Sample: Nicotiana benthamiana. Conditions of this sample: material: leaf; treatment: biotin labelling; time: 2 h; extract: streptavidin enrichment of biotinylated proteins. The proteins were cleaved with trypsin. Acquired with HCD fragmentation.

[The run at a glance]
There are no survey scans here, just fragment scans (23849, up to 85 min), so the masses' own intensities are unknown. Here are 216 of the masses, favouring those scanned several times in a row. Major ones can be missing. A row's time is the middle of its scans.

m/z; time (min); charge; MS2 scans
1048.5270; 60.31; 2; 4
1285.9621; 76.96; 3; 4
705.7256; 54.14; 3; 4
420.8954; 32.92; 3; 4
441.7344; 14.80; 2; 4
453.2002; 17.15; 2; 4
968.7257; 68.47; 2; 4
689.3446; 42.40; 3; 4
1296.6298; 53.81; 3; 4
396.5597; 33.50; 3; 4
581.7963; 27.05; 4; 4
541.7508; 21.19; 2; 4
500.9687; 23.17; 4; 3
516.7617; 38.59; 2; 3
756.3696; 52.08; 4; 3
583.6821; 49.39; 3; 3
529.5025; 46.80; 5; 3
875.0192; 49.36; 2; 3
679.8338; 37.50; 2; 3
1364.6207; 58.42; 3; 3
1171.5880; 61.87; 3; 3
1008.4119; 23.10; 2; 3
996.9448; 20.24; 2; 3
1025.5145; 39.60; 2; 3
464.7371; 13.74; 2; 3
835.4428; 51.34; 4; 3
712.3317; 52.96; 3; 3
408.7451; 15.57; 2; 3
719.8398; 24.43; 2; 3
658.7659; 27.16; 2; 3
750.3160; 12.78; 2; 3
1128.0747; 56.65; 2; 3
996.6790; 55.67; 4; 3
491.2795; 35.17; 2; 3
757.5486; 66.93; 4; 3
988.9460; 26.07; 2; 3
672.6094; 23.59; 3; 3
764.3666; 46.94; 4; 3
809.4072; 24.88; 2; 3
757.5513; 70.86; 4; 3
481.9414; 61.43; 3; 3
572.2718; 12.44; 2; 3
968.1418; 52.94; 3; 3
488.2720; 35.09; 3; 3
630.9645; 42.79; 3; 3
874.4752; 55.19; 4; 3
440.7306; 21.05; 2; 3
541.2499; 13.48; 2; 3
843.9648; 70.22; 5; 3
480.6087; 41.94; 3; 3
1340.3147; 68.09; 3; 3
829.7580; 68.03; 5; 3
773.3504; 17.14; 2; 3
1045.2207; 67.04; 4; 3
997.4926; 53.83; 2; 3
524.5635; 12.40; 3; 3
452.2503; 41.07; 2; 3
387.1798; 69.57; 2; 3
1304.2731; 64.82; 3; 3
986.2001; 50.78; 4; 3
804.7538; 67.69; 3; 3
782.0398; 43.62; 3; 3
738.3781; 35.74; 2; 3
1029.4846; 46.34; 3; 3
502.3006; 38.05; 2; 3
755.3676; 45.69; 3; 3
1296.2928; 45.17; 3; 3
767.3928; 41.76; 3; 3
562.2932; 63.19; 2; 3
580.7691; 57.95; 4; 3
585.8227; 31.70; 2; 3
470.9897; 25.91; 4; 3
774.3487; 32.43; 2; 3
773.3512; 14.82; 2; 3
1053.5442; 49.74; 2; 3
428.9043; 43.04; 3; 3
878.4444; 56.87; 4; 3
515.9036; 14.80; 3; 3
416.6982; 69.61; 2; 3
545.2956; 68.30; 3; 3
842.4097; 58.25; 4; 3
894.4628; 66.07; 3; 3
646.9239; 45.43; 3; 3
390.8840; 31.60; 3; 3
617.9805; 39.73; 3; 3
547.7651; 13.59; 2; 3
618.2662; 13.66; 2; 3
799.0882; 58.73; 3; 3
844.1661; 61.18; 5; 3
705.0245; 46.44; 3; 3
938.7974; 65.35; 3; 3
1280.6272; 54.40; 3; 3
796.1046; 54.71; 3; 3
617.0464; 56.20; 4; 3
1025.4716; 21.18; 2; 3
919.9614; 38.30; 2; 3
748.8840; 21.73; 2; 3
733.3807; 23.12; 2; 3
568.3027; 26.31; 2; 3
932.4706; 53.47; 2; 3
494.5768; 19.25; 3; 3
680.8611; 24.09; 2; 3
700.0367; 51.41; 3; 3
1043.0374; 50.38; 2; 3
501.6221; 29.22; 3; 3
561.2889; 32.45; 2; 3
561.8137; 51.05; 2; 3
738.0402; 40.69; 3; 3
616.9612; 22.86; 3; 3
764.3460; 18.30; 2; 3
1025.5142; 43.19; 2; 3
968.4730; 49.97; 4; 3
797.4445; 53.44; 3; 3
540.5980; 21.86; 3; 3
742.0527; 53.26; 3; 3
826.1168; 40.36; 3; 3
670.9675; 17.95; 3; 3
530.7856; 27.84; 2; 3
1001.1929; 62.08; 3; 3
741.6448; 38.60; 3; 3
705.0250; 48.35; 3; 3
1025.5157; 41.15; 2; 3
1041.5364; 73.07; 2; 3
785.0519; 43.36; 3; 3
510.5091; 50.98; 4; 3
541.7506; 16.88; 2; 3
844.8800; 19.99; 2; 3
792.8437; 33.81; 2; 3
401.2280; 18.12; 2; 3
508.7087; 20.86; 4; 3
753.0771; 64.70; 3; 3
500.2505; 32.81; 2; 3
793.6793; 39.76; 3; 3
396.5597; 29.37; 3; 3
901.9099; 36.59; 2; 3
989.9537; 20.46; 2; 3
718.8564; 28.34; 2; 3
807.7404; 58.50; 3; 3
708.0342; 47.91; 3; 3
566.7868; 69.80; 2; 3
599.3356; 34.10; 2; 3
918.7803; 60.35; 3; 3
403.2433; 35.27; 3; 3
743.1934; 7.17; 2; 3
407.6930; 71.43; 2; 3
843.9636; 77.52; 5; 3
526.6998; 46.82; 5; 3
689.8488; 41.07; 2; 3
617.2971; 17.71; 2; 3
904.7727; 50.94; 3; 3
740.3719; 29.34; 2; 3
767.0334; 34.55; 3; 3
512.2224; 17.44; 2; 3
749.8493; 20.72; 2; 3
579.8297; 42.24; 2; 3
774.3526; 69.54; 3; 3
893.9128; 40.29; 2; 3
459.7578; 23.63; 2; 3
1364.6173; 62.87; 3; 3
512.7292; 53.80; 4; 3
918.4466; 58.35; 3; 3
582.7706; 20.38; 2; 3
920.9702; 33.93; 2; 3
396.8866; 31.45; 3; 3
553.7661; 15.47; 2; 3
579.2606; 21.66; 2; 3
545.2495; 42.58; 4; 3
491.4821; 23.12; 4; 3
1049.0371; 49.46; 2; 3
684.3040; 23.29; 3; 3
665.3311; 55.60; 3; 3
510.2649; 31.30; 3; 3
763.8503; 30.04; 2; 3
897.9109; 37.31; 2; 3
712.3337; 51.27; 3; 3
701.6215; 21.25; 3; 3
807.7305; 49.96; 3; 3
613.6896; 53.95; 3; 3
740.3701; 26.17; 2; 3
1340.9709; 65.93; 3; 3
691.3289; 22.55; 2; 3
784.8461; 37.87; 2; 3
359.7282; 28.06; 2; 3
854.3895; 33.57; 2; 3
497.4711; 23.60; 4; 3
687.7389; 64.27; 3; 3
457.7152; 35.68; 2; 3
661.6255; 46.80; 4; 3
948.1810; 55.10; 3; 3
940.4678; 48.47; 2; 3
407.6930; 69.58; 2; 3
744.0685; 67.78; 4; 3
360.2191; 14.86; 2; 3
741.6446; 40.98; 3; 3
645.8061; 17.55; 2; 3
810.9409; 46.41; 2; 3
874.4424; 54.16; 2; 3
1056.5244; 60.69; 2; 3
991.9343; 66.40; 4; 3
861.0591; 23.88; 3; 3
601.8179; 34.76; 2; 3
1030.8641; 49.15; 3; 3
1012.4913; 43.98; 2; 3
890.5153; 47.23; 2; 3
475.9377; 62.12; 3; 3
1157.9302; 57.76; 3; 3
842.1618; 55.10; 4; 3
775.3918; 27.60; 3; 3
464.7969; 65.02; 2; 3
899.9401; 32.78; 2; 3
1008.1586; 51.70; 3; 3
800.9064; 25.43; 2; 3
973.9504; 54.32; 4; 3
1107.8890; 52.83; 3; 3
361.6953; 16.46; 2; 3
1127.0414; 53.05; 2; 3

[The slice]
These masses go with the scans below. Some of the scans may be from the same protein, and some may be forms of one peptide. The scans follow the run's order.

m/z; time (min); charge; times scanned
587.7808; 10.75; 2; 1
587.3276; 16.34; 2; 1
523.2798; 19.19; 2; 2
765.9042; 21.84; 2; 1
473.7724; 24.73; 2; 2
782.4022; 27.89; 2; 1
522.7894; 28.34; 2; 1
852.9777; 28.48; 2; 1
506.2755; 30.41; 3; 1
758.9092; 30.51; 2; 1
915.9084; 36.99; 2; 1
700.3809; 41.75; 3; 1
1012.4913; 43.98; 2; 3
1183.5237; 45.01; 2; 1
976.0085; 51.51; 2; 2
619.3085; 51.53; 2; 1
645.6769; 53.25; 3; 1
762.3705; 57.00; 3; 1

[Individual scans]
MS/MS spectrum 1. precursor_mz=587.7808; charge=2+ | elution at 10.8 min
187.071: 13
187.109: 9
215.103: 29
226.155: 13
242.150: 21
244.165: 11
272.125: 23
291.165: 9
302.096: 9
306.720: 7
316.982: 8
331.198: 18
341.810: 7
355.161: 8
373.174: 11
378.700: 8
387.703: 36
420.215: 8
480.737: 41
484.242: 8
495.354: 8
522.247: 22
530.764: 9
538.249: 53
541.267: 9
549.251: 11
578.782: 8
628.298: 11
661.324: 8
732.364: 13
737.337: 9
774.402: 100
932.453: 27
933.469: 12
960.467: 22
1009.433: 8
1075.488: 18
Peptide matches: {"VDGEPKEEGSK": "very strong, 99%"}
Protein: Co-chaperone protein p23 (LOC104220652, A0A1U7VU22, Nicotiana sylvestris)
What each peak is:
187.071: 13 (int(GE))
187.109: 9 (a2)
215.103: 29 (b2)
226.155: 13 (int(PK))
242.150: 21 (?)
244.165: 11 (?)
272.125: 23 (b3)
291.165: 9 (y3)
302.096: 9 (int(DGE))
306.720: 7 (?)
316.982: 8 (?)
331.198: 18 (?)
341.810: 7 (?)
355.161: 8 (?)
373.174: 11 (?)
378.700: 8 (y7-H2O++)
387.703: 36 (y7++)
420.215: 8 (y4)
480.737: 41 (y9++)
484.242: 8 (int(EPKE))
495.354: 8 (?)
522.247: 22 (?)
530.764: 9 (?)
538.249: 53 (y10++)
541.267: 9 (?)
549.251: 11 (y5)
578.782: 8 (precursor-H2O++)
628.298: 11 (int(PKEEGS))
661.324: 8 (?)
732.364: 13 (?)
737.337: 9 (b7-H2O)
774.402: 100 (y7)
932.453: 27 (?)
933.469: 12 (?)
960.467: 22 (y9)
1009.433: 8 (?)
1075.488: 18 (y10)

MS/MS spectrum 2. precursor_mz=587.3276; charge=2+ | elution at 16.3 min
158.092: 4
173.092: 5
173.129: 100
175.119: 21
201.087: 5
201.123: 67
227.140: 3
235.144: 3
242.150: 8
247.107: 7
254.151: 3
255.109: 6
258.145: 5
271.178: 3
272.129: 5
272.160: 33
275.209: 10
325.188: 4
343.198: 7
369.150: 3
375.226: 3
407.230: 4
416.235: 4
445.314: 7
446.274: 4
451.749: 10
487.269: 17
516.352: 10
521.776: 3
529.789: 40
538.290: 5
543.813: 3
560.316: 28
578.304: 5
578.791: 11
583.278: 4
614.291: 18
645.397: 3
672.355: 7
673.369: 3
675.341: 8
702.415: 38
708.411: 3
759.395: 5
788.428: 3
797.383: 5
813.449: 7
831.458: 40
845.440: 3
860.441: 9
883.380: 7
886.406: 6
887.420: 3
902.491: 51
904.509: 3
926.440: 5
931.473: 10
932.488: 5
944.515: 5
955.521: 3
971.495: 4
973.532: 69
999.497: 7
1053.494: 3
Peptide matches: {"SLAAEGEAGIKK": "very strong, 99%"}
Protein: (S)-2-hydroxy-acid oxidase (LOC104245167, A0A1U7YAR6, Nicotiana sylvestris)
What each peak is:
158.092: 4 (?)
173.092: 5 (int(AE-CO))
173.129: 100 (a2)
175.119: 21 (?)
201.087: 5 (int(AE))
201.123: 67 (b2)
227.140: 3 (?)
235.144: 3 (?)
242.150: 8 (int(AGI))
247.107: 7 (?)
254.151: 3 (b3-H2O)
255.109: 6 (?)
258.145: 5 (?)
271.178: 3 (?)
272.129: 5 (?)
272.160: 33 (b3)
275.209: 10 (y2)
325.188: 4 (b4-H2O)
343.198: 7 (b4)
369.150: 3 (?)
375.226: 3 (?)
407.230: 4 (y8-H2O++)
416.235: 4 (y8++)
445.314: 7 (y4)
446.274: 4 (?)
451.749: 10 (y9++)
487.269: 17 (y10++)
516.352: 10 (y5)
521.776: 3 (?)
529.789: 40 (?)
538.290: 5 (?)
543.813: 3 (y11++)
560.316: 28 (?)
578.304: 5 (?)
578.791: 11 (?)
583.278: 4 (?)
614.291: 18 (?)
645.397: 3 (y6)
672.355: 7 (?)
673.369: 3 (?)
675.341: 8 (?)
702.415: 38 (y7)
708.411: 3 (?)
759.395: 5 (?)
788.428: 3 (?)
797.383: 5 (?)
813.449: 7 (y8-H2O)
831.458: 40 (y8)
845.440: 3 (?)
860.441: 9 (?)
883.380: 7 (?)
886.406: 6 (?)
887.420: 3 (?)
902.491: 51 (y9)
904.509: 3 (?)
926.440: 5 (?)
931.473: 10 (?)
932.488: 5 (?)
944.515: 5 (?)
955.521: 3 (y10-H2O)
971.495: 4 (?)
973.532: 69 (y10)
999.497: 7 (?)
1053.494: 3 (?)

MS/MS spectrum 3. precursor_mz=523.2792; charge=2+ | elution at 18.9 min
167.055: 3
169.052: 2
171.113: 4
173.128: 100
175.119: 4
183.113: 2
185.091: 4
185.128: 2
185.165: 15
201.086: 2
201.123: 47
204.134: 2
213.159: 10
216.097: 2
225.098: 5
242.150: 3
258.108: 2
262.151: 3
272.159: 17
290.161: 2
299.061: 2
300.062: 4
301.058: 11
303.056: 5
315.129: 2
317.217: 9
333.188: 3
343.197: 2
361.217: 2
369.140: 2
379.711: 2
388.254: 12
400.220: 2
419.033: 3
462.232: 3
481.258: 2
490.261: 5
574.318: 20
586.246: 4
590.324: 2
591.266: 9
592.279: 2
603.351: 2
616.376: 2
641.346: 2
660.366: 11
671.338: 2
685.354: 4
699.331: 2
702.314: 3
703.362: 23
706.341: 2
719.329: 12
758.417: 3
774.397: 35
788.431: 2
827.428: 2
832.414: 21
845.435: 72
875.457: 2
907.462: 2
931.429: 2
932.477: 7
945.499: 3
Relative to scan 2, the neutral mass is about 128.10 Da lighter. Shared peaks include that scan's b2, b3 and b4. Moved by the same mass: that scan's y4 to 317.217 (y3 here), y5 to 388.254 (y4 here), y7 to 574.318 (y6 here), y8 to 703.362 (y7 here), y9 to 774.397 (y8 here).
Peptide matches: {"SLAAEGEAGIK": "very strong, 99%"}
Protein: (S)-2-hydroxy-acid oxidase (LOC104245167, A0A1U7YAR6, Nicotiana sylvestris)
What each peak is:
167.055: 3 (?)
169.052: 2 (?)
171.113: 4 (int(GI))
173.128: 100 (a2)
175.119: 4 (?)
183.113: 2 (b2-H2O)
185.091: 4 (?)
185.128: 2 (int(LA))
185.165: 15 (?)
201.086: 2 (int(AE))
201.123: 47 (b2)
204.134: 2 (?)
213.159: 10 (?)
216.097: 2 (?)
225.098: 5 (?)
242.150: 3 (int(AGI))
258.108: 2 (int(AEG))
262.151: 3 (?)
272.159: 17 (b3)
290.161: 2 (?)
299.061: 2 (?)
300.062: 4 (?)
301.058: 11 (?)
303.056: 5 (?)
315.129: 2 (int(GEAG))
317.217: 9 (y3)
333.188: 3 (?)
343.197: 2 (b4)
361.217: 2 (?)
369.140: 2 (?)
379.711: 2 (?)
388.254: 12 (y4)
400.220: 2 (?)
419.033: 3 (?)
462.232: 3 (?)
481.258: 2 (?)
490.261: 5 (?)
574.318: 20 (y6)
586.246: 4 (?)
590.324: 2 (?)
591.266: 9 (?)
592.279: 2 (?)
603.351: 2 (?)
616.376: 2 (?)
641.346: 2 (?)
660.366: 11 (?)
671.338: 2 (?)
685.354: 4 (y7-H2O)
699.331: 2 (?)
702.314: 3 (?)
703.362: 23 (y7)
706.341: 2 (?)
719.329: 12 (?)
758.417: 3 (?)
774.397: 35 (y8)
788.431: 2 (?)
827.428: 2 (y9-H2O)
832.414: 21 (?)
845.435: 72 (y9)
875.457: 2 (?)
907.462: 2 (?)
931.429: 2 (?)
932.477: 7 (?)
945.499: 3 (?)

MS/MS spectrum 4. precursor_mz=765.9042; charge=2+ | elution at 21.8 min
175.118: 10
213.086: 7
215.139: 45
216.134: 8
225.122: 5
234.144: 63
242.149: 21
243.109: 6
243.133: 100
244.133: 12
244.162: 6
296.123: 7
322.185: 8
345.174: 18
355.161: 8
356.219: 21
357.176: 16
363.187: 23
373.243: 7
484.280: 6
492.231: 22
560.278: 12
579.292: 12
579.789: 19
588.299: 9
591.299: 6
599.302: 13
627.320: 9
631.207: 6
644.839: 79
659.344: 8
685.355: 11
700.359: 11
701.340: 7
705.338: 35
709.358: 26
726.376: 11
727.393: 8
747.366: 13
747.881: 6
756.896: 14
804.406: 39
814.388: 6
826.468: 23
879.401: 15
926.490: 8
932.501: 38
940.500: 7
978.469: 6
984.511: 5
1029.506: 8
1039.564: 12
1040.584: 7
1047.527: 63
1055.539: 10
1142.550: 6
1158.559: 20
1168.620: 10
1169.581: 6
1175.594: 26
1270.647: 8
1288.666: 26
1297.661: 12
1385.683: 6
Peptide matches: {"LELQDKVNVEESK": "very strong, 99%"}
Protein: a variant or close relative of Co-chaperone protein p23 (LOC104220652, A0A1U7VU22, Nicotiana sylvestris)
What each peak is:
175.118: 10 (?)
213.086: 7 (?)
215.139: 45 (a2)
216.134: 8 (y2-H2O)
225.122: 5 (b2-H2O)
234.144: 63 (y2)
242.149: 21 (int(LQ))
243.109: 6 (?)
243.133: 100 (b2)
244.133: 12 (?)
244.162: 6 (?)
296.123: 7 (?)
322.185: 8 (?)
345.174: 18 (y3-H2O)
355.161: 8 (?)
356.219: 21 (b3)
357.176: 16 (int(LQD))
363.187: 23 (y3)
373.243: 7 (?)
484.280: 6 (b4)
492.231: 22 (y4)
560.278: 12 (?)
579.292: 12 (y10-H2O++)
579.789: 19 (y10-NH3++)
588.299: 9 (y10++)
591.299: 6 (y5)
599.302: 13 (b5)
627.320: 9 (?)
631.207: 6 (?)
644.839: 79 (y11++)
659.344: 8 (?)
685.355: 11 (?)
700.359: 11 (y12-H2O++)
701.340: 7 (?)
705.338: 35 (y6)
709.358: 26 (y12++)
726.376: 11 (?)
727.393: 8 (b6)
747.366: 13 (?)
747.881: 6 (?)
756.896: 14 (precursor-H2O++)
804.406: 39 (y7)
814.388: 6 (?)
826.468: 23 (b7)
879.401: 15 (?)
926.490: 8 (?)
932.501: 38 (y8)
940.500: 7 (b8)
978.469: 6 (?)
984.511: 5 (?)
1029.506: 8 (y9-H2O)
1039.564: 12 (b9)
1040.584: 7 (?)
1047.527: 63 (y9)
1055.539: 10 (?)
1142.550: 6 (?)
1158.559: 20 (y10-NH3)
1168.620: 10 (b10)
1169.581: 6 (?)
1175.594: 26 (y10)
1270.647: 8 (y11-H2O)
1288.666: 26 (y11)
1297.661: 12 (b11)
1385.683: 6 (?)

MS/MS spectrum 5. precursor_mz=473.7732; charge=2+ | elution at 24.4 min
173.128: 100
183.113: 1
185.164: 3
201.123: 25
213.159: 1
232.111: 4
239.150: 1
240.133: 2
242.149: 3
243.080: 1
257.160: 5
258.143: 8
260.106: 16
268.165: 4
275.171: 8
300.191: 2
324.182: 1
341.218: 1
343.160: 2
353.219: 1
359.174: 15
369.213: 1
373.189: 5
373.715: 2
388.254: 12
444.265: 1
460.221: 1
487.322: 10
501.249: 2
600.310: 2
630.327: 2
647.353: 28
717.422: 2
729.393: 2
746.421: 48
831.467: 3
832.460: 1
Peptide matches: {"SIVC[+57.0215]VLQK": "very strong, 99%"}
Protein: Co-chaperone protein p23 (LOC104220652, A0A1U7VU22, Nicotiana sylvestris)
What each peak is:
173.128: 100 (a2)
183.113: 1 (b2-H2O)
185.164: 3 (int(IV-CO))
201.123: 25 (b2)
213.159: 1 (int(IV))
232.111: 4 (int(VC[+57.0215]-CO))
239.150: 1 (?)
240.133: 2 (?)
242.149: 3 (int(LQ))
243.080: 1 (?)
257.160: 5 (y2-H2O)
258.143: 8 (y2-NH3)
260.106: 16 (int(VC[+57.0215]))
268.165: 4 (?)
275.171: 8 (y2)
300.191: 2 (b3)
324.182: 1 (y5++)
341.218: 1 (int(VLQ))
343.160: 2 (?)
353.219: 1 (?)
359.174: 15 (int(VC[+57.0215]V))
369.213: 1 (?)
373.189: 5 (int(IVC[+57.0215]))
373.715: 2 (y6++)
388.254: 12 (y3)
444.265: 1 (?)
460.221: 1 (b4)
487.322: 10 (y4)
501.249: 2 (int(C[+57.0215]VLQ))
600.310: 2 (?)
630.327: 2 (y5-NH3)
647.353: 28 (y5)
717.422: 2 (?)
729.393: 2 (y6-NH3)
746.421: 48 (y6)
831.467: 3 (?)
832.460: 1 (?)

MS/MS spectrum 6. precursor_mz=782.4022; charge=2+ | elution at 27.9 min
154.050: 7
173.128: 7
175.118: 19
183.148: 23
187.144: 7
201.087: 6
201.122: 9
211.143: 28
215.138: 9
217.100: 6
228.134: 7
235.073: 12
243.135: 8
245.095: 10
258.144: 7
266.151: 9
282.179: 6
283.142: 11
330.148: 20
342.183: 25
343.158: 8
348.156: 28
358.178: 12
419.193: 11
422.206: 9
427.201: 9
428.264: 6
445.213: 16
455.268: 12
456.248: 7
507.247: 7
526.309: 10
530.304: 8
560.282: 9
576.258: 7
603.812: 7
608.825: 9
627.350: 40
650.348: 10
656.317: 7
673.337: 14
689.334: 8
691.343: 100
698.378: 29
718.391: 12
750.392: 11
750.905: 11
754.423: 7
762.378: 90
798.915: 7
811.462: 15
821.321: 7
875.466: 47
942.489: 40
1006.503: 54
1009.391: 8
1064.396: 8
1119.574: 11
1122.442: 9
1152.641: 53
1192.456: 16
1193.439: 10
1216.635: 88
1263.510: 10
Peptide matches: {"ISM[+15.9949]PIMIAPTAM[+15.9949]QK": "very strong, 99%"}
Protein: (S)-2-hydroxy-acid oxidase (LOC104245167, A0A1U7YAR6, Nicotiana sylvestris)
What each peak is:
154.050: 7 (?)
173.128: 7 (a2)
175.118: 19 (?)
183.148: 23 (int(PI-CO))
187.144: 7 (?)
201.087: 6 (?)
201.122: 9 (b2)
211.143: 28 (int(PI))
215.138: 9 (?)
217.100: 6 (int(M[+15.9949]P-CO))
228.134: 7 (?)
235.073: 12 (int(SM[+15.9949]))
243.135: 8 (?)
245.095: 10 (int(M[+15.9949]P))
258.144: 7 (y2-NH3)
266.151: 9 (?)
282.179: 6 (int(IAP))
283.142: 11 (?)
330.148: 20 (b3-H2O)
342.183: 25 (int(PIM))
343.158: 8 (?)
348.156: 28 (b3)
358.178: 12 (int(M[+15.9949]PI))
419.193: 11 (?)
422.206: 9 (y3)
427.201: 9 (b4-H2O)
428.264: 6 (?)
445.213: 16 (b4)
455.268: 12 (int(PIMI))
456.248: 7 (?)
507.247: 7 (?)
526.309: 10 (?)
530.304: 8 (?)
560.282: 9 (?)
576.258: 7 (?)
603.812: 7 (?)
608.825: 9 (y11++)
627.350: 40 (?)
650.348: 10 (?)
656.317: 7 (?)
673.337: 14 (y6-H2O)
689.334: 8 (b6)
691.343: 100 (y6)
698.378: 29 (y7-CH4SO)
718.391: 12 (?)
750.392: 11 (?)
750.905: 11 (?)
754.423: 7 (?)
762.378: 90 (y7)
798.915: 7 (?)
811.462: 15 (y8-CH4SO)
821.321: 7 (?)
875.466: 47 (y8)
942.489: 40 (?)
1006.503: 54 (y9)
1009.391: 8 (?)
1064.396: 8 (?)
1119.574: 11 (y10)
1122.442: 9 (?)
1152.641: 53 (y11-CH4SO)
1192.456: 16 (?)
1193.439: 10 (?)
1216.635: 88 (y11)
1263.510: 10 (?)

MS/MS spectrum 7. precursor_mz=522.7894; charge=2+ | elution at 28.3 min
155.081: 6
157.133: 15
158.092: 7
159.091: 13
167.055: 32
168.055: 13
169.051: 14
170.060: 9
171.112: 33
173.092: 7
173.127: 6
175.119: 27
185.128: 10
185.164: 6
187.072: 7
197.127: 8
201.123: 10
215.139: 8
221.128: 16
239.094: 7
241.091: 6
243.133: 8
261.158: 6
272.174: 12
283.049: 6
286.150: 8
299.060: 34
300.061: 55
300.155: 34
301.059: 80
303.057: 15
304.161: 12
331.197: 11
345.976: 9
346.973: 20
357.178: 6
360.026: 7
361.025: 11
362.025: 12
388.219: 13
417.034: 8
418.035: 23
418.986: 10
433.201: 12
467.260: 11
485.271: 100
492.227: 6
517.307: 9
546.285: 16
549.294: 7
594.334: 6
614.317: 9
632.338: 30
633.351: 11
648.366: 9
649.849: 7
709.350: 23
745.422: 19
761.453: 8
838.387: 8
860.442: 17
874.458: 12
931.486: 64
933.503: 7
Peptide matches: {"IGELFPGPSK": "very strong, 99%"}
Protein: Magnesium protoporphyrin IX methyltransferase, chloroplastic (LOC104223503, A0A1U7WG90, Nicotiana sylvestris)
What each peak is:
155.081: 6 (?)
157.133: 15 (?)
158.092: 7 (?)
159.091: 13 (?)
167.055: 32 (?)
168.055: 13 (?)
169.051: 14 (?)
170.060: 9 (?)
171.112: 33 (b2)
173.092: 7 (?)
173.127: 6 (?)
175.119: 27 (?)
185.128: 10 (?)
185.164: 6 (?)
187.072: 7 (?)
197.127: 8 (?)
201.123: 10 (?)
215.139: 8 (?)
221.128: 16 (?)
239.094: 7 (?)
241.091: 6 (?)
243.133: 8 (?)
261.158: 6 (?)
272.174: 12 (?)
283.049: 6 (?)
286.150: 8 (?)
299.060: 34 (?)
300.061: 55 (?)
300.155: 34 (b3)
301.059: 80 (?)
303.057: 15 (?)
304.161: 12 (?)
331.197: 11 (y3)
345.976: 9 (?)
346.973: 20 (?)
357.178: 6 (?)
360.026: 7 (?)
361.025: 11 (?)
362.025: 12 (?)
388.219: 13 (y4)
417.034: 8 (?)
418.035: 23 (?)
418.986: 10 (?)
433.201: 12 (?)
467.260: 11 (y5-H2O)
485.271: 100 (y5)
492.227: 6 (?)
517.307: 9 (?)
546.285: 16 (?)
549.294: 7 (?)
594.334: 6 (?)
614.317: 9 (?)
632.338: 30 (y6)
633.351: 11 (?)
648.366: 9 (?)
649.849: 7 (?)
709.350: 23 (?)
745.422: 19 (y7)
761.453: 8 (?)
838.387: 8 (?)
860.442: 17 (?)
874.458: 12 (y8)
931.486: 64 (y9)
933.503: 7 (?)

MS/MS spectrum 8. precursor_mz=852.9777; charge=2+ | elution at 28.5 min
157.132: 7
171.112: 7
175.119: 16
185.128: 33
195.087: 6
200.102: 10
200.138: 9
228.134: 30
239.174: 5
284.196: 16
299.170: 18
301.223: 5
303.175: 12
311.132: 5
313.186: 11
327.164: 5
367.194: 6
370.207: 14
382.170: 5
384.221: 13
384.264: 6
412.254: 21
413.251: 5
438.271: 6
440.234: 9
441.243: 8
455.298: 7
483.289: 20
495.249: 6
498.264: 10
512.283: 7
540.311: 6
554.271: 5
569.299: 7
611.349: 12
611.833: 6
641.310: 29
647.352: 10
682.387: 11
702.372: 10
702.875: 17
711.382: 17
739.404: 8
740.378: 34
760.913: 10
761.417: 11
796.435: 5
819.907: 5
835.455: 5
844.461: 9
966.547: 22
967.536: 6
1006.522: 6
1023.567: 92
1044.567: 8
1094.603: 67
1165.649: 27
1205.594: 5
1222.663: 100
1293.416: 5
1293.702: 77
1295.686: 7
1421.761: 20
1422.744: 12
Peptide matches: {"IAVQAGAAGIIVSNHGAR": "weak, 50%", "LAVQAGAAGIIVSNHGAR": "weak, 50%"}
Protein: (S)-2-hydroxy-acid oxidase (LOC104245167, A0A1U7YAR6, Nicotiana sylvestris)
What each peak is, assuming the first:
157.132: 7 (a2)
171.112: 7 (int(AV))
175.119: 16 (y1)
185.128: 33 (b2)
195.087: 6 (int(HG))
200.102: 10 (int(QA))
200.138: 9 (int(VQ-CO))
228.134: 30 (int(VQ))
239.174: 5 (?)
284.196: 16 (b3)
299.170: 18 (int(AVQ))
301.223: 5 (?)
303.175: 12 (y3)
311.132: 5 (?)
313.186: 11 (int(AAGI))
327.164: 5 (?)
367.194: 6 (?)
370.207: 14 (int(AVQA))
382.170: 5 (?)
384.221: 13 (?)
384.264: 6 (?)
412.254: 21 (b4)
413.251: 5 (?)
438.271: 6 (?)
440.234: 9 (y4)
441.243: 8 (?)
455.298: 7 (a5)
483.289: 20 (b5)
495.249: 6 (?)
498.264: 10 (?)
512.283: 7 (y10++)
540.311: 6 (b6)
554.271: 5 (y5)
569.299: 7 (?)
611.349: 12 (b7)
611.833: 6 (y13++)
641.310: 29 (y6)
647.352: 10 (y14++)
682.387: 11 (b8)
702.372: 10 (y15-H2O++)
702.875: 17 (y15-NH3++)
711.382: 17 (y15++)
739.404: 8 (b9)
740.378: 34 (y7)
760.913: 10 (y16++)
761.417: 11 (y16++ iso1)
796.435: 5 (y17++)
819.907: 5 (?)
835.455: 5 (b10-NH3)
844.461: 9 (precursor-NH3++)
966.547: 22 (y9)
967.536: 6 (?)
1006.522: 6 (?)
1023.567: 92 (y10)
1044.567: 8 (?)
1094.603: 67 (y11)
1165.649: 27 (y12)
1205.594: 5 (?)
1222.663: 100 (y13)
1293.416: 5 (?)
1293.702: 77 (y14)
1295.686: 7 (?)
1421.761: 20 (y15)
1422.744: 12 (?)

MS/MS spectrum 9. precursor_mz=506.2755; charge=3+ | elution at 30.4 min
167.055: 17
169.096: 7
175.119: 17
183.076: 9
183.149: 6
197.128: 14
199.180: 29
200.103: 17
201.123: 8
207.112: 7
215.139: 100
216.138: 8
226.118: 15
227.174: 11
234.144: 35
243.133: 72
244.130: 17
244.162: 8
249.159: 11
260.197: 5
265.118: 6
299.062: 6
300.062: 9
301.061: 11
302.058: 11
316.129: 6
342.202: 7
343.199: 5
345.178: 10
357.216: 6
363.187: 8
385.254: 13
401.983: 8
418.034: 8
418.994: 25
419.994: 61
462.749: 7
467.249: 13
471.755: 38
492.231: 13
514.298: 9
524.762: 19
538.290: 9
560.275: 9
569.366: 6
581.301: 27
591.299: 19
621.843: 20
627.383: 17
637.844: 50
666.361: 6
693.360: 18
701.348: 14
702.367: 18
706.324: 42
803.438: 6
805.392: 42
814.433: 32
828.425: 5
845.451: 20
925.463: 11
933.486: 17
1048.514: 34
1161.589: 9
Peptide matches: {"LELLDKVN[+0.9840]VEESK": "very strong, 99%"}
Protein: Co-chaperone protein p23 (LOC104220652, A0A1U7VU22, Nicotiana sylvestris)
What each peak is:
167.055: 17 (?)
169.096: 7 (?)
175.119: 17 (?)
183.076: 9 (?)
183.149: 6 (?)
197.128: 14 (?)
199.180: 29 (int(LL-CO))
200.103: 17 (?)
201.123: 8 (?)
207.112: 7 (?)
215.139: 100 (a2)
216.138: 8 (?)
226.118: 15 (?)
227.174: 11 (int(LL))
234.144: 35 (y2)
243.133: 72 (b2)
244.130: 17 (int(DK))
244.162: 8 (?)
249.159: 11 (?)
260.197: 5 (?)
265.118: 6 (?)
299.062: 6 (?)
300.062: 9 (?)
301.061: 11 (?)
302.058: 11 (?)
316.129: 6 (?)
342.202: 7 (int(LLD))
343.199: 5 (int(DKV))
345.178: 10 (y3-H2O)
357.216: 6 (int(LDK))
363.187: 8 (y3)
385.254: 13 (?)
401.983: 8 (?)
418.034: 8 (?)
418.994: 25 (?)
419.994: 61 (?)
462.749: 7 (?)
467.249: 13 (y8++)
471.755: 38 (?)
492.231: 13 (y4)
514.298: 9 (?)
524.762: 19 (y9++)
538.290: 9 (?)
560.275: 9 (?)
569.366: 6 (?)
581.301: 27 (y10++)
591.299: 19 (y5)
621.843: 20 (?)
627.383: 17 (?)
637.844: 50 (y11++)
666.361: 6 (?)
693.360: 18 (y12-H2O++)
701.348: 14 (?)
702.367: 18 (y12++)
706.324: 42 (y6)
803.438: 6 (?)
805.392: 42 (y7)
814.433: 32 (?)
828.425: 5 (?)
845.451: 20 (?)
925.463: 11 (?)
933.486: 17 (y8)
1048.514: 34 (y9)
1161.589: 9 (y10)

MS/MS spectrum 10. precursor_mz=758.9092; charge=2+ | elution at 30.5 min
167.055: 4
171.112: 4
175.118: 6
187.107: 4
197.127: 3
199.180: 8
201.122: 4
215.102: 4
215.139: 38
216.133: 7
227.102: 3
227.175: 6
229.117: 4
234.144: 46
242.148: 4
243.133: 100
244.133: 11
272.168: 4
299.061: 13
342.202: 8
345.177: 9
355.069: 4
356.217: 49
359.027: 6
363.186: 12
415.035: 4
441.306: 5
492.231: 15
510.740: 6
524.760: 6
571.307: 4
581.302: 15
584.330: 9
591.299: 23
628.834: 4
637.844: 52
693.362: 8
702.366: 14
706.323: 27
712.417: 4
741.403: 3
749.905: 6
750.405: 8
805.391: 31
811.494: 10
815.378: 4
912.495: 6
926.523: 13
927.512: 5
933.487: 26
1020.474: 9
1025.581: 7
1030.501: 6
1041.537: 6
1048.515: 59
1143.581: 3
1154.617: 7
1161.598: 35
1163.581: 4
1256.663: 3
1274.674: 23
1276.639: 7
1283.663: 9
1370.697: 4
The same neutral mass as scan 9, in a different charge state and at about the same time. The peaks in common include that scan's y7, y8, y9, y9++, y10, y10++, y11++ and y12++.
Peptide matches: {"LELLDKVN[+0.9840]VEESK": "very strong, 99%"}
Protein: Co-chaperone protein p23 (LOC104220652, A0A1U7VU22, Nicotiana sylvestris)
What each peak is:
167.055: 4 (?)
171.112: 4 (?)
175.118: 6 (?)
187.107: 4 (int(VN[+0.9840]-CO))
197.127: 3 (?)
199.180: 8 (int(LL-CO))
201.122: 4 (int(LD-CO))
215.102: 4 (int(VN[+0.9840]))
215.139: 38 (a2)
216.133: 7 (y2-H2O)
227.102: 3 (?)
227.175: 6 (int(LL))
229.117: 4 (int(LD))
234.144: 46 (y2)
242.148: 4 (?)
243.133: 100 (b2)
244.133: 11 (?)
272.168: 4 (?)
299.061: 13 (?)
342.202: 8 (int(LLD))
345.177: 9 (y3-H2O)
355.069: 4 (?)
356.217: 49 (b3)
359.027: 6 (?)
363.186: 12 (y3)
415.035: 4 (?)
441.306: 5 (?)
492.231: 15 (y4)
510.740: 6 (?)
524.760: 6 (y9++)
571.307: 4 (?)
581.302: 15 (y10++)
584.330: 9 (b5)
591.299: 23 (y5)
628.834: 4 (y11-H2O++)
637.844: 52 (y11++)
693.362: 8 (y12-H2O++)
702.366: 14 (y12++)
706.323: 27 (y6)
712.417: 4 (b6)
741.403: 3 (?)
749.905: 6 (precursor-H2O++)
750.405: 8 (precursor-H2O++ iso1)
805.391: 31 (y7)
811.494: 10 (b7)
815.378: 4 (?)
912.495: 6 (?)
926.523: 13 (b8)
927.512: 5 (?)
933.487: 26 (y8)
1020.474: 9 (?)
1025.581: 7 (b9)
1030.501: 6 (y9-H2O)
1041.537: 6 (?)
1048.515: 59 (y9)
1143.581: 3 (y10-H2O)
1154.617: 7 (b10)
1161.598: 35 (y10)
1163.581: 4 (?)
1256.663: 3 (y11-H2O)
1274.674: 23 (y11)
1276.639: 7 (?)
1283.663: 9 (b11)
1370.697: 4 (b12)

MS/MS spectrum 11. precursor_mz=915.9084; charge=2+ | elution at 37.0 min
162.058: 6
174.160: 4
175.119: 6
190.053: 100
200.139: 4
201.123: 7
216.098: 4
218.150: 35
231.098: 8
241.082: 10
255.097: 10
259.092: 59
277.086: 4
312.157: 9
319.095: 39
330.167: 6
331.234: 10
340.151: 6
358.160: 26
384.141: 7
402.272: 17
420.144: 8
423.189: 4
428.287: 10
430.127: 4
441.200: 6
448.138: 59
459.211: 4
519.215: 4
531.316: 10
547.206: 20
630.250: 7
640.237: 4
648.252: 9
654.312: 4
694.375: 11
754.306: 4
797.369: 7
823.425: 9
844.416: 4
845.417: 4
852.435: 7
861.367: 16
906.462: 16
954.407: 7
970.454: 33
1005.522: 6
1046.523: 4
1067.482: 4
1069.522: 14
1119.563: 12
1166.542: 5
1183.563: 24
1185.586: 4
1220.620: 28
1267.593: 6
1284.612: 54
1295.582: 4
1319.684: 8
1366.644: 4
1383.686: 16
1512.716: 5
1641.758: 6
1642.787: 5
Peptide matches: {"[+42.0106]-M[+15.9949]EEVTNVM[+15.9949]EYEAIAK": "very strong, 99%"}
Protein: (S)-2-hydroxy-acid oxidase (LOC104245167, A0A1U7YAR6, Nicotiana sylvestris)
What each peak is:
162.058: 6 (a1)
174.160: 4 (?)
175.119: 6 (?)
190.053: 100 (b1)
200.139: 4 (y2-H2O)
201.123: 7 (y2-NH3)
216.098: 4 (int(TN))
218.150: 35 (y2)
231.098: 8 (int(EE-CO))
241.082: 10 (int(EE-H2O))
255.097: 10 (b2-CH4SO)
259.092: 59 (int(EE))
277.086: 4 (int(M[+15.9949]E))
312.157: 9 (int(EVT-H2O))
319.095: 39 (b2)
330.167: 6 (int(EVT))
331.234: 10 (y3)
340.151: 6 (int(EEV-H2O))
358.160: 26 (int(EEV))
384.141: 7 (b3-CH4SO)
402.272: 17 (y4)
420.144: 8 (a3)
423.189: 4 (?)
428.287: 10 (?)
430.127: 4 (b3-H2O)
441.200: 6 (?)
448.138: 59 (b3)
459.211: 4 (int(EEVT))
519.215: 4 (a4)
531.316: 10 (y5)
547.206: 20 (b4)
630.250: 7 (b5-H2O)
640.237: 4 (?)
648.252: 9 (b5)
654.312: 4 (?)
694.375: 11 (y6)
754.306: 4 (?)
797.369: 7 (b7-CH4SO)
823.425: 9 (y7)
844.416: 4 (?)
845.417: 4 (?)
852.435: 7 (?)
861.367: 16 (b7)
906.462: 16 (?)
954.407: 7 (?)
970.454: 33 (y8)
1005.522: 6 (y9-CH4SO)
1046.523: 4 (?)
1067.482: 4 (?)
1069.522: 14 (y9)
1119.563: 12 (y10-CH4SO)
1166.542: 5 (y10-NH3)
1183.563: 24 (y10)
1185.586: 4 (?)
1220.620: 28 (y11-CH4SO)
1267.593: 6 (y11-NH3)
1284.612: 54 (y11)
1295.582: 4 (?)
1319.684: 8 (y12-CH4SO)
1366.644: 4 (y12-NH3)
1383.686: 16 (y12)
1512.716: 5 (y13)
1641.758: 6 (y14)
1642.787: 5 (?)

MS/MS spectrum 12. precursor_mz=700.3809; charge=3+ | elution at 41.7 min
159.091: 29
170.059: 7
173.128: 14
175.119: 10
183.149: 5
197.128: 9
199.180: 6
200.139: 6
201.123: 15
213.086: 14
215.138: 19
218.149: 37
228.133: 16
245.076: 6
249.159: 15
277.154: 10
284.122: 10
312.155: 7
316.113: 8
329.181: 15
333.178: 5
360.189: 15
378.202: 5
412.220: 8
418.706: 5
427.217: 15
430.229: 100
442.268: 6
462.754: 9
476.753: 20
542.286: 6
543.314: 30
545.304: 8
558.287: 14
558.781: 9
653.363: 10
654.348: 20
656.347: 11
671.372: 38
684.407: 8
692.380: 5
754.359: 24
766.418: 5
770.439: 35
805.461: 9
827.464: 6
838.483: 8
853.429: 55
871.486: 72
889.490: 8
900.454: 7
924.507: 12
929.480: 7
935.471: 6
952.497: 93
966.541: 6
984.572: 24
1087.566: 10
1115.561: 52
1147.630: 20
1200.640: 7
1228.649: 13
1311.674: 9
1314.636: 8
Peptide matches: {"WAQRPDVVYLTVQLPDAK": "very strong, 99%"}
Protein: a variant or close relative of Co-chaperone protein p23 (LOC104220652, A0A1U7VU22, Nicotiana sylvestris)
What each peak is:
159.091: 29 (imm(W))
170.059: 7 (?)
173.128: 14 (?)
175.119: 10 (?)
183.149: 5 (?)
197.128: 9 (int(LT-H2O))
199.180: 6 (?)
200.139: 6 (y2-H2O)
201.123: 15 (y2-NH3)
213.086: 14 (int(PD))
215.138: 19 (int(LT))
218.149: 37 (y2)
228.133: 16 (int(VQ))
245.076: 6 (?)
249.159: 15 (int(YL-CO))
277.154: 10 (int(YL))
284.122: 10 (int(PDA))
312.155: 7 (int(PDV))
316.113: 8 (?)
329.181: 15 (int(TVQ))
333.178: 5 (y3)
360.189: 15 (int(YLT-H2O))
378.202: 5 (int(YLT))
412.220: 8 (y4-H2O)
418.706: 5 (b7-NH3++)
427.217: 15 (b7++)
430.229: 100 (y4)
442.268: 6 (int(LTVQ))
462.754: 9 (?)
476.753: 20 (b8++)
542.286: 6 (b4)
543.314: 30 (y5)
545.304: 8 (?)
558.287: 14 (b9++)
558.781: 9 (?)
653.363: 10 (y6-H2O)
654.348: 20 (y6-NH3)
656.347: 11 (b11-H2O++)
671.372: 38 (y6)
684.407: 8 (?)
692.380: 5 (?)
754.359: 24 (b6)
766.418: 5 (?)
770.439: 35 (y7)
805.461: 9 (?)
827.464: 6 (?)
838.483: 8 (?)
853.429: 55 (b7)
871.486: 72 (y8)
889.490: 8 (?)
900.454: 7 (?)
924.507: 12 (a8)
929.480: 7 (?)
935.471: 6 (b8-NH3)
952.497: 93 (b8)
966.541: 6 (?)
984.572: 24 (y9)
1087.566: 10 (a9)
1115.561: 52 (b9)
1147.630: 20 (y10)
1200.640: 7 (?)
1228.649: 13 (b10)
1311.674: 9 (b11-H2O)
1314.636: 8 (?)

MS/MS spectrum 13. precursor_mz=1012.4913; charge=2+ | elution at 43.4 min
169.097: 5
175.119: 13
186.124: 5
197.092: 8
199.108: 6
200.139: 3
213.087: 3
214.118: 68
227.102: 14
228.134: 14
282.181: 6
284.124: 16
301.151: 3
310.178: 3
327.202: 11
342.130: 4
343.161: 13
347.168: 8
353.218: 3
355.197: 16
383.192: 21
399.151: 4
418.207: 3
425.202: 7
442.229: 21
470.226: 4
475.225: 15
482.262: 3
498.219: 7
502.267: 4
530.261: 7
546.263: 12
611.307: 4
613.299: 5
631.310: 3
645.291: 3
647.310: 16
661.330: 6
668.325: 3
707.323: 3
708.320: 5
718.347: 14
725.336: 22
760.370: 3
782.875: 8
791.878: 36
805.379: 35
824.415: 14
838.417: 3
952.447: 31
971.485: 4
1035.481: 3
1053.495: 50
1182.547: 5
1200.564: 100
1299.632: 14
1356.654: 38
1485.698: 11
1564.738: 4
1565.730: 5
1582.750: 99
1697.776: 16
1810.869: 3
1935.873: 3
Peptide matches: {"VNLDPEGVFTFSATAGAGDR": "very strong, 99%"}
Protein: Co-chaperone protein p23 (LOC104220652, A0A1U7VU22, Nicotiana sylvestris)
What each peak is:
169.097: 5 (?)
175.119: 13 (y1)
186.124: 5 (a2)
197.092: 8 (b2-NH3)
199.108: 6 (int(PE-CO))
200.139: 3 (int(NL-CO))
213.087: 3 (int(DP))
214.118: 68 (b2)
227.102: 14 (int(PE))
228.134: 14 (int(NL))
282.181: 6 (?)
284.124: 16 (int(PEG))
301.151: 3 (int(ATAG))
310.178: 3 (b3-NH3)
327.202: 11 (b3)
342.130: 4 (int(DPE))
343.161: 13 (int(NLD))
347.168: 8 (y3)
353.218: 3 (?)
355.197: 16 (?)
383.192: 21 (int(PEGV))
399.151: 4 (int(DPEG))
418.207: 3 (y4)
425.202: 7 (b4-NH3)
442.229: 21 (b4)
470.226: 4 (?)
475.225: 15 (y5)
482.262: 3 (?)
498.219: 7 (?)
502.267: 4 (?)
530.261: 7 (int(PEGVF))
546.263: 12 (y6)
611.307: 4 (?)
613.299: 5 (?)
631.310: 3 (int(PEGVFT))
645.291: 3 (?)
647.310: 16 (y7)
661.330: 6 (?)
668.325: 3 (b6)
707.323: 3 (?)
708.320: 5 (b7-NH3)
718.347: 14 (y8)
725.336: 22 (?)
760.370: 3 (?)
782.875: 8 (y16-H2O++)
791.878: 36 (y16++)
805.379: 35 (y9)
824.415: 14 (b8)
838.417: 3 (?)
952.447: 31 (y10)
971.485: 4 (b9)
1035.481: 3 (y11-H2O)
1053.495: 50 (y11)
1182.547: 5 (y12-H2O)
1200.564: 100 (y12)
1299.632: 14 (y13)
1356.654: 38 (y14)
1485.698: 11 (y15)
1564.738: 4 (y16-H2O)
1565.730: 5 (y16-NH3)
1582.750: 99 (y16)
1697.776: 16 (y17)
1810.869: 3 (y18)
1935.873: 3 (?)

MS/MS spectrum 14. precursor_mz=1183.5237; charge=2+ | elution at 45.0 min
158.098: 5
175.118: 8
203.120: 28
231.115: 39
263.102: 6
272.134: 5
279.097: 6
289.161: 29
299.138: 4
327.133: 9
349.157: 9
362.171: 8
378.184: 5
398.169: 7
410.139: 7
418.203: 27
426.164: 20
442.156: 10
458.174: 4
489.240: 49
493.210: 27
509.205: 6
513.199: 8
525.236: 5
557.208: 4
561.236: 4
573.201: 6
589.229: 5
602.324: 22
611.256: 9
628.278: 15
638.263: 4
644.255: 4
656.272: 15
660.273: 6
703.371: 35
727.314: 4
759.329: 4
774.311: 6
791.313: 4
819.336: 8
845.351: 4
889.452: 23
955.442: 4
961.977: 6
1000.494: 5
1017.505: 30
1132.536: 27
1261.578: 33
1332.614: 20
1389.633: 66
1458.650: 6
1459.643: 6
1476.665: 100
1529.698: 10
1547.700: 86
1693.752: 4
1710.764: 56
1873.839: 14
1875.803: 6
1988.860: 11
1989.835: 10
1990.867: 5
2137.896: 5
Peptide matches: {"MVFDYYASGAEDQWTLAENR": "very strong, 99%"}
Protein: (S)-2-hydroxy-acid oxidase (LOC104245167, A0A1U7YAR6, Nicotiana sylvestris)
What each peak is:
158.098: 5 (?)
175.118: 8 (y1)
203.120: 28 (a2)
231.115: 39 (b2)
263.102: 6 (int(FD))
272.134: 5 (y2-NH3)
279.097: 6 (int(DY))
289.161: 29 (y2)
299.138: 4 (int(YY-CO))
327.133: 9 (int(YY))
349.157: 9 (?)
362.171: 8 (int(VFD))
378.184: 5 (b3)
398.169: 7 (int(YYA))
410.139: 7 (?)
418.203: 27 (y3)
426.164: 20 (int(FDY))
442.156: 10 (int(DYY))
458.174: 4 (?)
489.240: 49 (y4)
493.210: 27 (b4)
509.205: 6 (?)
513.199: 8 (int(DYYA))
525.236: 5 (int(VFDY))
557.208: 4 (?)
561.236: 4 (?)
573.201: 6 (?)
589.229: 5 (int(FDYY))
602.324: 22 (y5)
611.256: 9 (?)
628.278: 15 (a5)
638.263: 4 (b5-H2O)
644.255: 4 (?)
656.272: 15 (b5)
660.273: 6 (?)
703.371: 35 (y6)
727.314: 4 (?)
759.329: 4 (?)
774.311: 6 (?)
791.313: 4 (?)
819.336: 8 (b6)
845.351: 4 (?)
889.452: 23 (y7)
955.442: 4 (?)
961.977: 6 (?)
1000.494: 5 (?)
1017.505: 30 (y8)
1132.536: 27 (y9)
1261.578: 33 (y10)
1332.614: 20 (y11)
1389.633: 66 (y12)
1458.650: 6 (y13-H2O)
1459.643: 6 (y13-NH3)
1476.665: 100 (y13)
1529.698: 10 (y14-H2O)
1547.700: 86 (y14)
1693.752: 4 (y15-NH3)
1710.764: 56 (y15)
1873.839: 14 (y16)
1875.803: 6 (?)
1988.860: 11 (y17)
1989.835: 10 (?)
1990.867: 5 (?)
2137.896: 5 (?)

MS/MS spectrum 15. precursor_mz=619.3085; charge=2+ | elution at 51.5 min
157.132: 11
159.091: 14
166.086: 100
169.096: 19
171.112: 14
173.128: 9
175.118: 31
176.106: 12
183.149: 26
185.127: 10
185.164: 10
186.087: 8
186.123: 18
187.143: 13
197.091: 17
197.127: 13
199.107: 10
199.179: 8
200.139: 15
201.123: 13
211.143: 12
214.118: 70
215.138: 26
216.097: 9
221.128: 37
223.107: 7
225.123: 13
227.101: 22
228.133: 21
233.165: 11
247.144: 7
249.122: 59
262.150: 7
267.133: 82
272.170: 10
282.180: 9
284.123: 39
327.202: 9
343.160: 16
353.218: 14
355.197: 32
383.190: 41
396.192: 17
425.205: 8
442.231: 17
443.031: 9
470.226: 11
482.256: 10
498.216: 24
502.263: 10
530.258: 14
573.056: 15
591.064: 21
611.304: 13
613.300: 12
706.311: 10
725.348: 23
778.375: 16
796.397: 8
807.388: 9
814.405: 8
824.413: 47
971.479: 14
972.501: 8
Compared with scan 13, this peptide measures about 786.37 Da lighter. The peaks in common include that scan's b2, b3, b4, b8 and b9. Shifted by that mass: scan 13's y10 to 166.086 (y1 here), y11 to 267.133 (y2 here).
Peptide matches: {"VNLDPEGVFTF": "very strong, 99%"}
Protein: Co-chaperone protein p23 (LOC104220652, A0A1U7VU22, Nicotiana sylvestris)
What each peak is:
157.132: 11 (?)
159.091: 14 (?)
166.086: 100 (y1)
169.096: 19 (?)
171.112: 14 (?)
173.128: 9 (?)
175.118: 31 (?)
176.106: 12 (?)
183.149: 26 (?)
185.127: 10 (?)
185.164: 10 (?)
186.087: 8 (?)
186.123: 18 (a2)
187.143: 13 (?)
197.091: 17 (b2-NH3)
197.127: 13 (?)
199.107: 10 (int(PE-CO))
199.179: 8 (?)
200.139: 15 (int(NL-CO))
201.123: 13 (?)
211.143: 12 (?)
214.118: 70 (b2)
215.138: 26 (?)
216.097: 9 (?)
221.128: 37 (?)
223.107: 7 (?)
225.123: 13 (?)
227.101: 22 (int(PE))
228.133: 21 (int(NL))
233.165: 11 (?)
247.144: 7 (int(VF))
249.122: 59 (y2-H2O)
262.150: 7 (?)
267.133: 82 (y2)
272.170: 10 (?)
282.180: 9 (?)
284.123: 39 (int(PEG))
327.202: 9 (b3)
343.160: 16 (int(NLD))
353.218: 14 (?)
355.197: 32 (?)
383.190: 41 (int(PEGV))
396.192: 17 (y3-H2O)
425.205: 8 (b4-NH3)
442.231: 17 (b4)
443.031: 9 (?)
470.226: 11 (?)
482.256: 10 (?)
498.216: 24 (?)
502.263: 10 (?)
530.258: 14 (int(PEGVF))
573.056: 15 (?)
591.064: 21 (?)
611.304: 13 (?)
613.300: 12 (?)
706.311: 10 (?)
725.348: 23 (b7)
778.375: 16 (y7-H2O)
796.397: 8 (?)
807.388: 9 (b8-NH3)
814.405: 8 (?)
824.413: 47 (b8)
971.479: 14 (b9)
972.501: 8 (?)

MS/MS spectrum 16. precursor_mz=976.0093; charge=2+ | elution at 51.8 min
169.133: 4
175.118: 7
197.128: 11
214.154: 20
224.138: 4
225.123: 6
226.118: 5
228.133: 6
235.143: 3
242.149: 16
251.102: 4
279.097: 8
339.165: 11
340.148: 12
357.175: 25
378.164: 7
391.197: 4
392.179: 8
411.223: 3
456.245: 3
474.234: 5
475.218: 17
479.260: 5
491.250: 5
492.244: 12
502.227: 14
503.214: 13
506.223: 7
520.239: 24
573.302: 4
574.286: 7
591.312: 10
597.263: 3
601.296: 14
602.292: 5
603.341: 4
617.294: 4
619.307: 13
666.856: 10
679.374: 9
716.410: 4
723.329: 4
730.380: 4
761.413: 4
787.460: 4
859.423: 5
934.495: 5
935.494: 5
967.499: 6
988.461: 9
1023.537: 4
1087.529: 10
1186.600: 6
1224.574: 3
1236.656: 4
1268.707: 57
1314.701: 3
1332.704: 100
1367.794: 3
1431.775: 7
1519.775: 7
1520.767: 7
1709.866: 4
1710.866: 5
Peptide matches: {"QLDYVPSTIM[+15.9949]ALEEVVK": "very strong, 99%"}
Protein: (S)-2-hydroxy-acid oxidase (LOC104245167, A0A1U7YAR6, Nicotiana sylvestris)
What each peak is:
169.133: 4 (int(VP-CO))
175.118: 7 (?)
197.128: 11 (int(VP))
214.154: 20 (a2)
224.138: 4 (b2-H2O)
225.123: 6 (b2-NH3)
226.118: 5 (?)
228.133: 6 (?)
235.143: 3 (?)
242.149: 16 (b2)
251.102: 4 (int(DY-CO))
279.097: 8 (int(DY))
339.165: 11 (b3-H2O)
340.148: 12 (b3-NH3)
357.175: 25 (b3)
378.164: 7 (int(DYV))
391.197: 4 (?)
392.179: 8 (int(LDY))
411.223: 3 (?)
456.245: 3 (?)
474.234: 5 (?)
475.218: 17 (int(DYVP))
479.260: 5 (?)
491.250: 5 (int(LDYV))
492.244: 12 (a4)
502.227: 14 (b4-H2O)
503.214: 13 (b4-NH3)
506.223: 7 (?)
520.239: 24 (b4)
573.302: 4 (?)
574.286: 7 (?)
591.312: 10 (a5)
597.263: 3 (?)
601.296: 14 (b5-H2O)
602.292: 5 (?)
603.341: 4 (y5)
617.294: 4 (int(PSTIM[+15.9949]A))
619.307: 13 (b5)
666.856: 10 (y12++)
679.374: 9 (?)
716.410: 4 (y6)
723.329: 4 (?)
730.380: 4 (?)
761.413: 4 (?)
787.460: 4 (y7)
859.423: 5 (?)
934.495: 5 (y8)
935.494: 5 (y8 iso1)
967.499: 6 (precursor-NH3++)
988.461: 9 (?)
1023.537: 4 (?)
1087.529: 10 (?)
1186.600: 6 (?)
1224.574: 3 (?)
1236.656: 4 (?)
1268.707: 57 (y12-CH4SO)
1314.701: 3 (y12-H2O)
1332.704: 100 (y12)
1367.794: 3 (?)
1431.775: 7 (y13)
1519.775: 7 (?)
1520.767: 7 (?)
1709.866: 4 (y15)
1710.866: 5 (y15 iso1)

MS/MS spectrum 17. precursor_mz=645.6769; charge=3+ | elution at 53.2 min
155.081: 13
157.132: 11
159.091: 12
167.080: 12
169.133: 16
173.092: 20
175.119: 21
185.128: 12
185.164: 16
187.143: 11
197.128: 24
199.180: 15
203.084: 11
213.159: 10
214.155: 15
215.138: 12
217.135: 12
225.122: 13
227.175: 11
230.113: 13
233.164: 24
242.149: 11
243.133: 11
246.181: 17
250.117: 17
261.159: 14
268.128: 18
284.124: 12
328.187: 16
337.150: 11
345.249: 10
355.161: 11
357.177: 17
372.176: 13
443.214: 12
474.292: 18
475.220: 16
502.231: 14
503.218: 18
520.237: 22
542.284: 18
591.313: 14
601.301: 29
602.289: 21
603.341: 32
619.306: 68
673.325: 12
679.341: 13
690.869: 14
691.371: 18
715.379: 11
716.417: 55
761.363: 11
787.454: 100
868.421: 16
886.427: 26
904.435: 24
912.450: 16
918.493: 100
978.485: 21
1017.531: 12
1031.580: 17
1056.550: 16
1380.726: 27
Compared with scan 16, the neutral mass is about 16.00 Da lighter. Shared peaks include that scan's b2, b3, b4, b5, y5, y6 and y7. Moved by the same mass: scan 16's y8 to 918.493.
Peptide matches: {"QLDYVPSTIMALEEVVK": "very strong, 99%"}
Protein: (S)-2-hydroxy-acid oxidase (LOC104245167, A0A1U7YAR6, Nicotiana sylvestris)
What each peak is:
155.081: 13 (?)
157.132: 11 (int(AL-CO))
159.091: 12 (?)
167.080: 12 (?)
169.133: 16 (int(VP-CO))
173.092: 20 (?)
175.119: 21 (?)
185.128: 12 (int(AL))
185.164: 16 (?)
187.143: 11 (int(TI-CO))
197.128: 24 (int(VP))
199.180: 15 (?)
203.084: 11 (int(MA))
213.159: 10 (?)
214.155: 15 (a2)
215.138: 12 (int(TI))
217.135: 12 (?)
225.122: 13 (b2-NH3)
227.175: 11 (?)
230.113: 13 (?)
233.164: 24 (?)
242.149: 11 (b2)
243.133: 11 (int(LE))
246.181: 17 (y2)
250.117: 17 (?)
261.159: 14 (?)
268.128: 18 (?)
284.124: 12 (?)
328.187: 16 (int(EVV))
337.150: 11 (?)
345.249: 10 (y3)
355.161: 11 (?)
357.177: 17 (b3)
372.176: 13 (int(LEE))
443.214: 12 (int(ALEE))
474.292: 18 (y4)
475.220: 16 (int(DYVP))
502.231: 14 (b4-H2O)
503.218: 18 (b4-NH3)
520.237: 22 (b4)
542.284: 18 (?)
591.313: 14 (a5)
601.301: 29 (b5-H2O)
602.289: 21 (b5-NH3)
603.341: 32 (y5)
619.306: 68 (b5)
673.325: 12 (?)
679.341: 13 (?)
690.869: 14 (?)
691.371: 18 (?)
715.379: 11 (?)
716.417: 55 (y6)
761.363: 11 (?)
787.454: 100 (y7)
868.421: 16 (?)
886.427: 26 (b8-H2O)
904.435: 24 (b8)
912.450: 16 (?)
918.493: 100 (y8)
978.485: 21 (?)
1017.531: 12 (b9)
1031.580: 17 (y9)
1056.550: 16 (?)
1380.726: 27 (?)

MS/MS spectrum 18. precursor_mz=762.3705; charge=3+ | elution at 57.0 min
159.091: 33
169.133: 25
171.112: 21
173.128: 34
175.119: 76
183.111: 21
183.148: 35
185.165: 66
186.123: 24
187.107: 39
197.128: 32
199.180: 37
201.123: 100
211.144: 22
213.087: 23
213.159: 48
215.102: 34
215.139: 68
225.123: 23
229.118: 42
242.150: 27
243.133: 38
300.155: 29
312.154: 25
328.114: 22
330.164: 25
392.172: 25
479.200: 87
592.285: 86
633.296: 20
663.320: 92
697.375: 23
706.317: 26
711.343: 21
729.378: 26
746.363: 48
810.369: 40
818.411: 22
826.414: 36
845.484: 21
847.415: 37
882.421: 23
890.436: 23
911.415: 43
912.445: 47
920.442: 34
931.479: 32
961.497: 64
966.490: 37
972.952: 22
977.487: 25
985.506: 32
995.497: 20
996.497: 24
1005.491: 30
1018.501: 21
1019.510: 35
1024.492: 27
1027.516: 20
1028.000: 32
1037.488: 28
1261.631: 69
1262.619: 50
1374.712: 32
Peptide matches: {"VLQMLRDEFELTM[+15.9949]ALSGC[+57.0215]R": "strong, 90%"}
Protein: (S)-2-hydroxy-acid oxidase (LOC104245167, A0A1U7YAR6, Nicotiana sylvestris)
What each peak is:
159.091: 33 (?)
169.133: 25 (?)
171.112: 21 (?)
173.128: 34 (?)
175.119: 76 (y1)
183.111: 21 (?)
183.148: 35 (?)
185.165: 66 (a2)
186.123: 24 (?)
187.107: 39 (?)
197.128: 32 (?)
199.180: 37 (?)
201.123: 100 (?)
211.144: 22 (?)
213.087: 23 (?)
213.159: 48 (b2)
215.102: 34 (?)
215.139: 68 (?)
225.123: 23 (?)
229.118: 42 (?)
242.150: 27 (?)
243.133: 38 (?)
300.155: 29 (?)
312.154: 25 (?)
328.114: 22 (?)
330.164: 25 (?)
392.172: 25 (y3)
479.200: 87 (y4)
592.285: 86 (y5)
633.296: 20 (?)
663.320: 92 (y6)
697.375: 23 (?)
706.317: 26 (y12-H2O++)
711.343: 21 (?)
729.378: 26 (b12-H2O++)
746.363: 48 (y7-CH4SO)
810.369: 40 (y7)
818.411: 22 (?)
826.414: 36 (?)
845.484: 21 (?)
847.415: 37 (b14++)
882.421: 23 (?)
890.436: 23 (?)
911.415: 43 (y8)
912.445: 47 (?)
920.442: 34 (?)
931.479: 32 (?)
961.497: 64 (?)
966.490: 37 (?)
972.952: 22 (y16++)
977.487: 25 (?)
985.506: 32 (b8)
995.497: 20 (?)
996.497: 24 (?)
1005.491: 30 (?)
1018.501: 21 (?)
1019.510: 35 (?)
1024.492: 27 (y9)
1027.516: 20 (?)
1028.000: 32 (?)
1037.488: 28 (?)
1261.631: 69 (b10)
1262.619: 50 (?)
1374.712: 32 (b11)

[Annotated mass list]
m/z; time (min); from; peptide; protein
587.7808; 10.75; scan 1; VDGEPKEEGSK; Co-chaperone protein p23 (A0A1U7VU22)
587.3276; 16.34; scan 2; SLAAEGEAGIKK; (S)-2-hydroxy-acid oxidase (A0A1U7YAR6)
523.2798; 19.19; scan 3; SLAAEGEAGIK; (S)-2-hydroxy-acid oxidase (A0A1U7YAR6)
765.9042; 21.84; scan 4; LELQDKVNVEESK; a variant or close relative of Co-chaperone protein p23 (A0A1U7VU22)
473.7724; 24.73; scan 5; SIVC[+57.0215]VLQK; Co-chaperone protein p23 (A0A1U7VU22)
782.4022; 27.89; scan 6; ISM[+15.9949]PIMIAPTAM[+15.9949]QK; (S)-2-hydroxy-acid oxidase (A0A1U7YAR6)
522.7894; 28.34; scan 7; IGELFPGPSK; Magnesium protoporphyrin IX methyltransferase, chloroplastic (A0A1U7WG90)
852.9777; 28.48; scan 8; IAVQAGAAGIIVSNHGAR (I or L uncertain); (S)-2-hydroxy-acid oxidase (A0A1U7YAR6)
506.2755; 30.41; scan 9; LELLDKVN[+0.9840]VEESK; Co-chaperone protein p23 (A0A1U7VU22)
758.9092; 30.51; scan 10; LELLDKVN[+0.9840]VEESK; Co-chaperone protein p23 (A0A1U7VU22)
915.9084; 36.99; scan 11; [+42.0106]-M[+15.9949]EEVTNVM[+15.9949]EYEAIAK; (S)-2-hydroxy-acid oxidase (A0A1U7YAR6)
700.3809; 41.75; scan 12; WAQRPDVVYLTVQLPDAK; a variant or close relative of Co-chaperone protein p23 (A0A1U7VU22)
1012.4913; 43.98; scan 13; VNLDPEGVFTFSATAGAGDR; Co-chaperone protein p23 (A0A1U7VU22)
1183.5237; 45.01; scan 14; MVFDYYASGAEDQWTLAENR; (S)-2-hydroxy-acid oxidase (A0A1U7YAR6)
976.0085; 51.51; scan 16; QLDYVPSTIM[+15.9949]ALEEVVK; (S)-2-hydroxy-acid oxidase (A0A1U7YAR6)
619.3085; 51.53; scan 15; VNLDPEGVFTF; Co-chaperone protein p23 (A0A1U7VU22)
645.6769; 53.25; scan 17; QLDYVPSTIMALEEVVK; (S)-2-hydroxy-acid oxidase (A0A1U7YAR6)
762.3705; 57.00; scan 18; VLQMLRDEFELTM[+15.9949]ALSGC[+57.0215]R; (S)-2-hydroxy-acid oxidase (A0A1U7YAR6)

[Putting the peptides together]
- Scans 1, 4, 5, 9, 10, 12, 13 and 15: 7 peptides of Co-chaperone protein p23 (LOC104220652, A0A1U7VU22, Nicotiana sylvestris) or of its close relatives.
- Scans 2, 3, 6, 8, 11, 14, 16, 17 and 18: 8 peptides of (S)-2-hydroxy-acid oxidase (LOC104245167, A0A1U7YAR6, Nicotiana sylvestris). These scans cover residues 1-15, 21-40, 70-83, 241-275 and 315-345 of its 371 residues.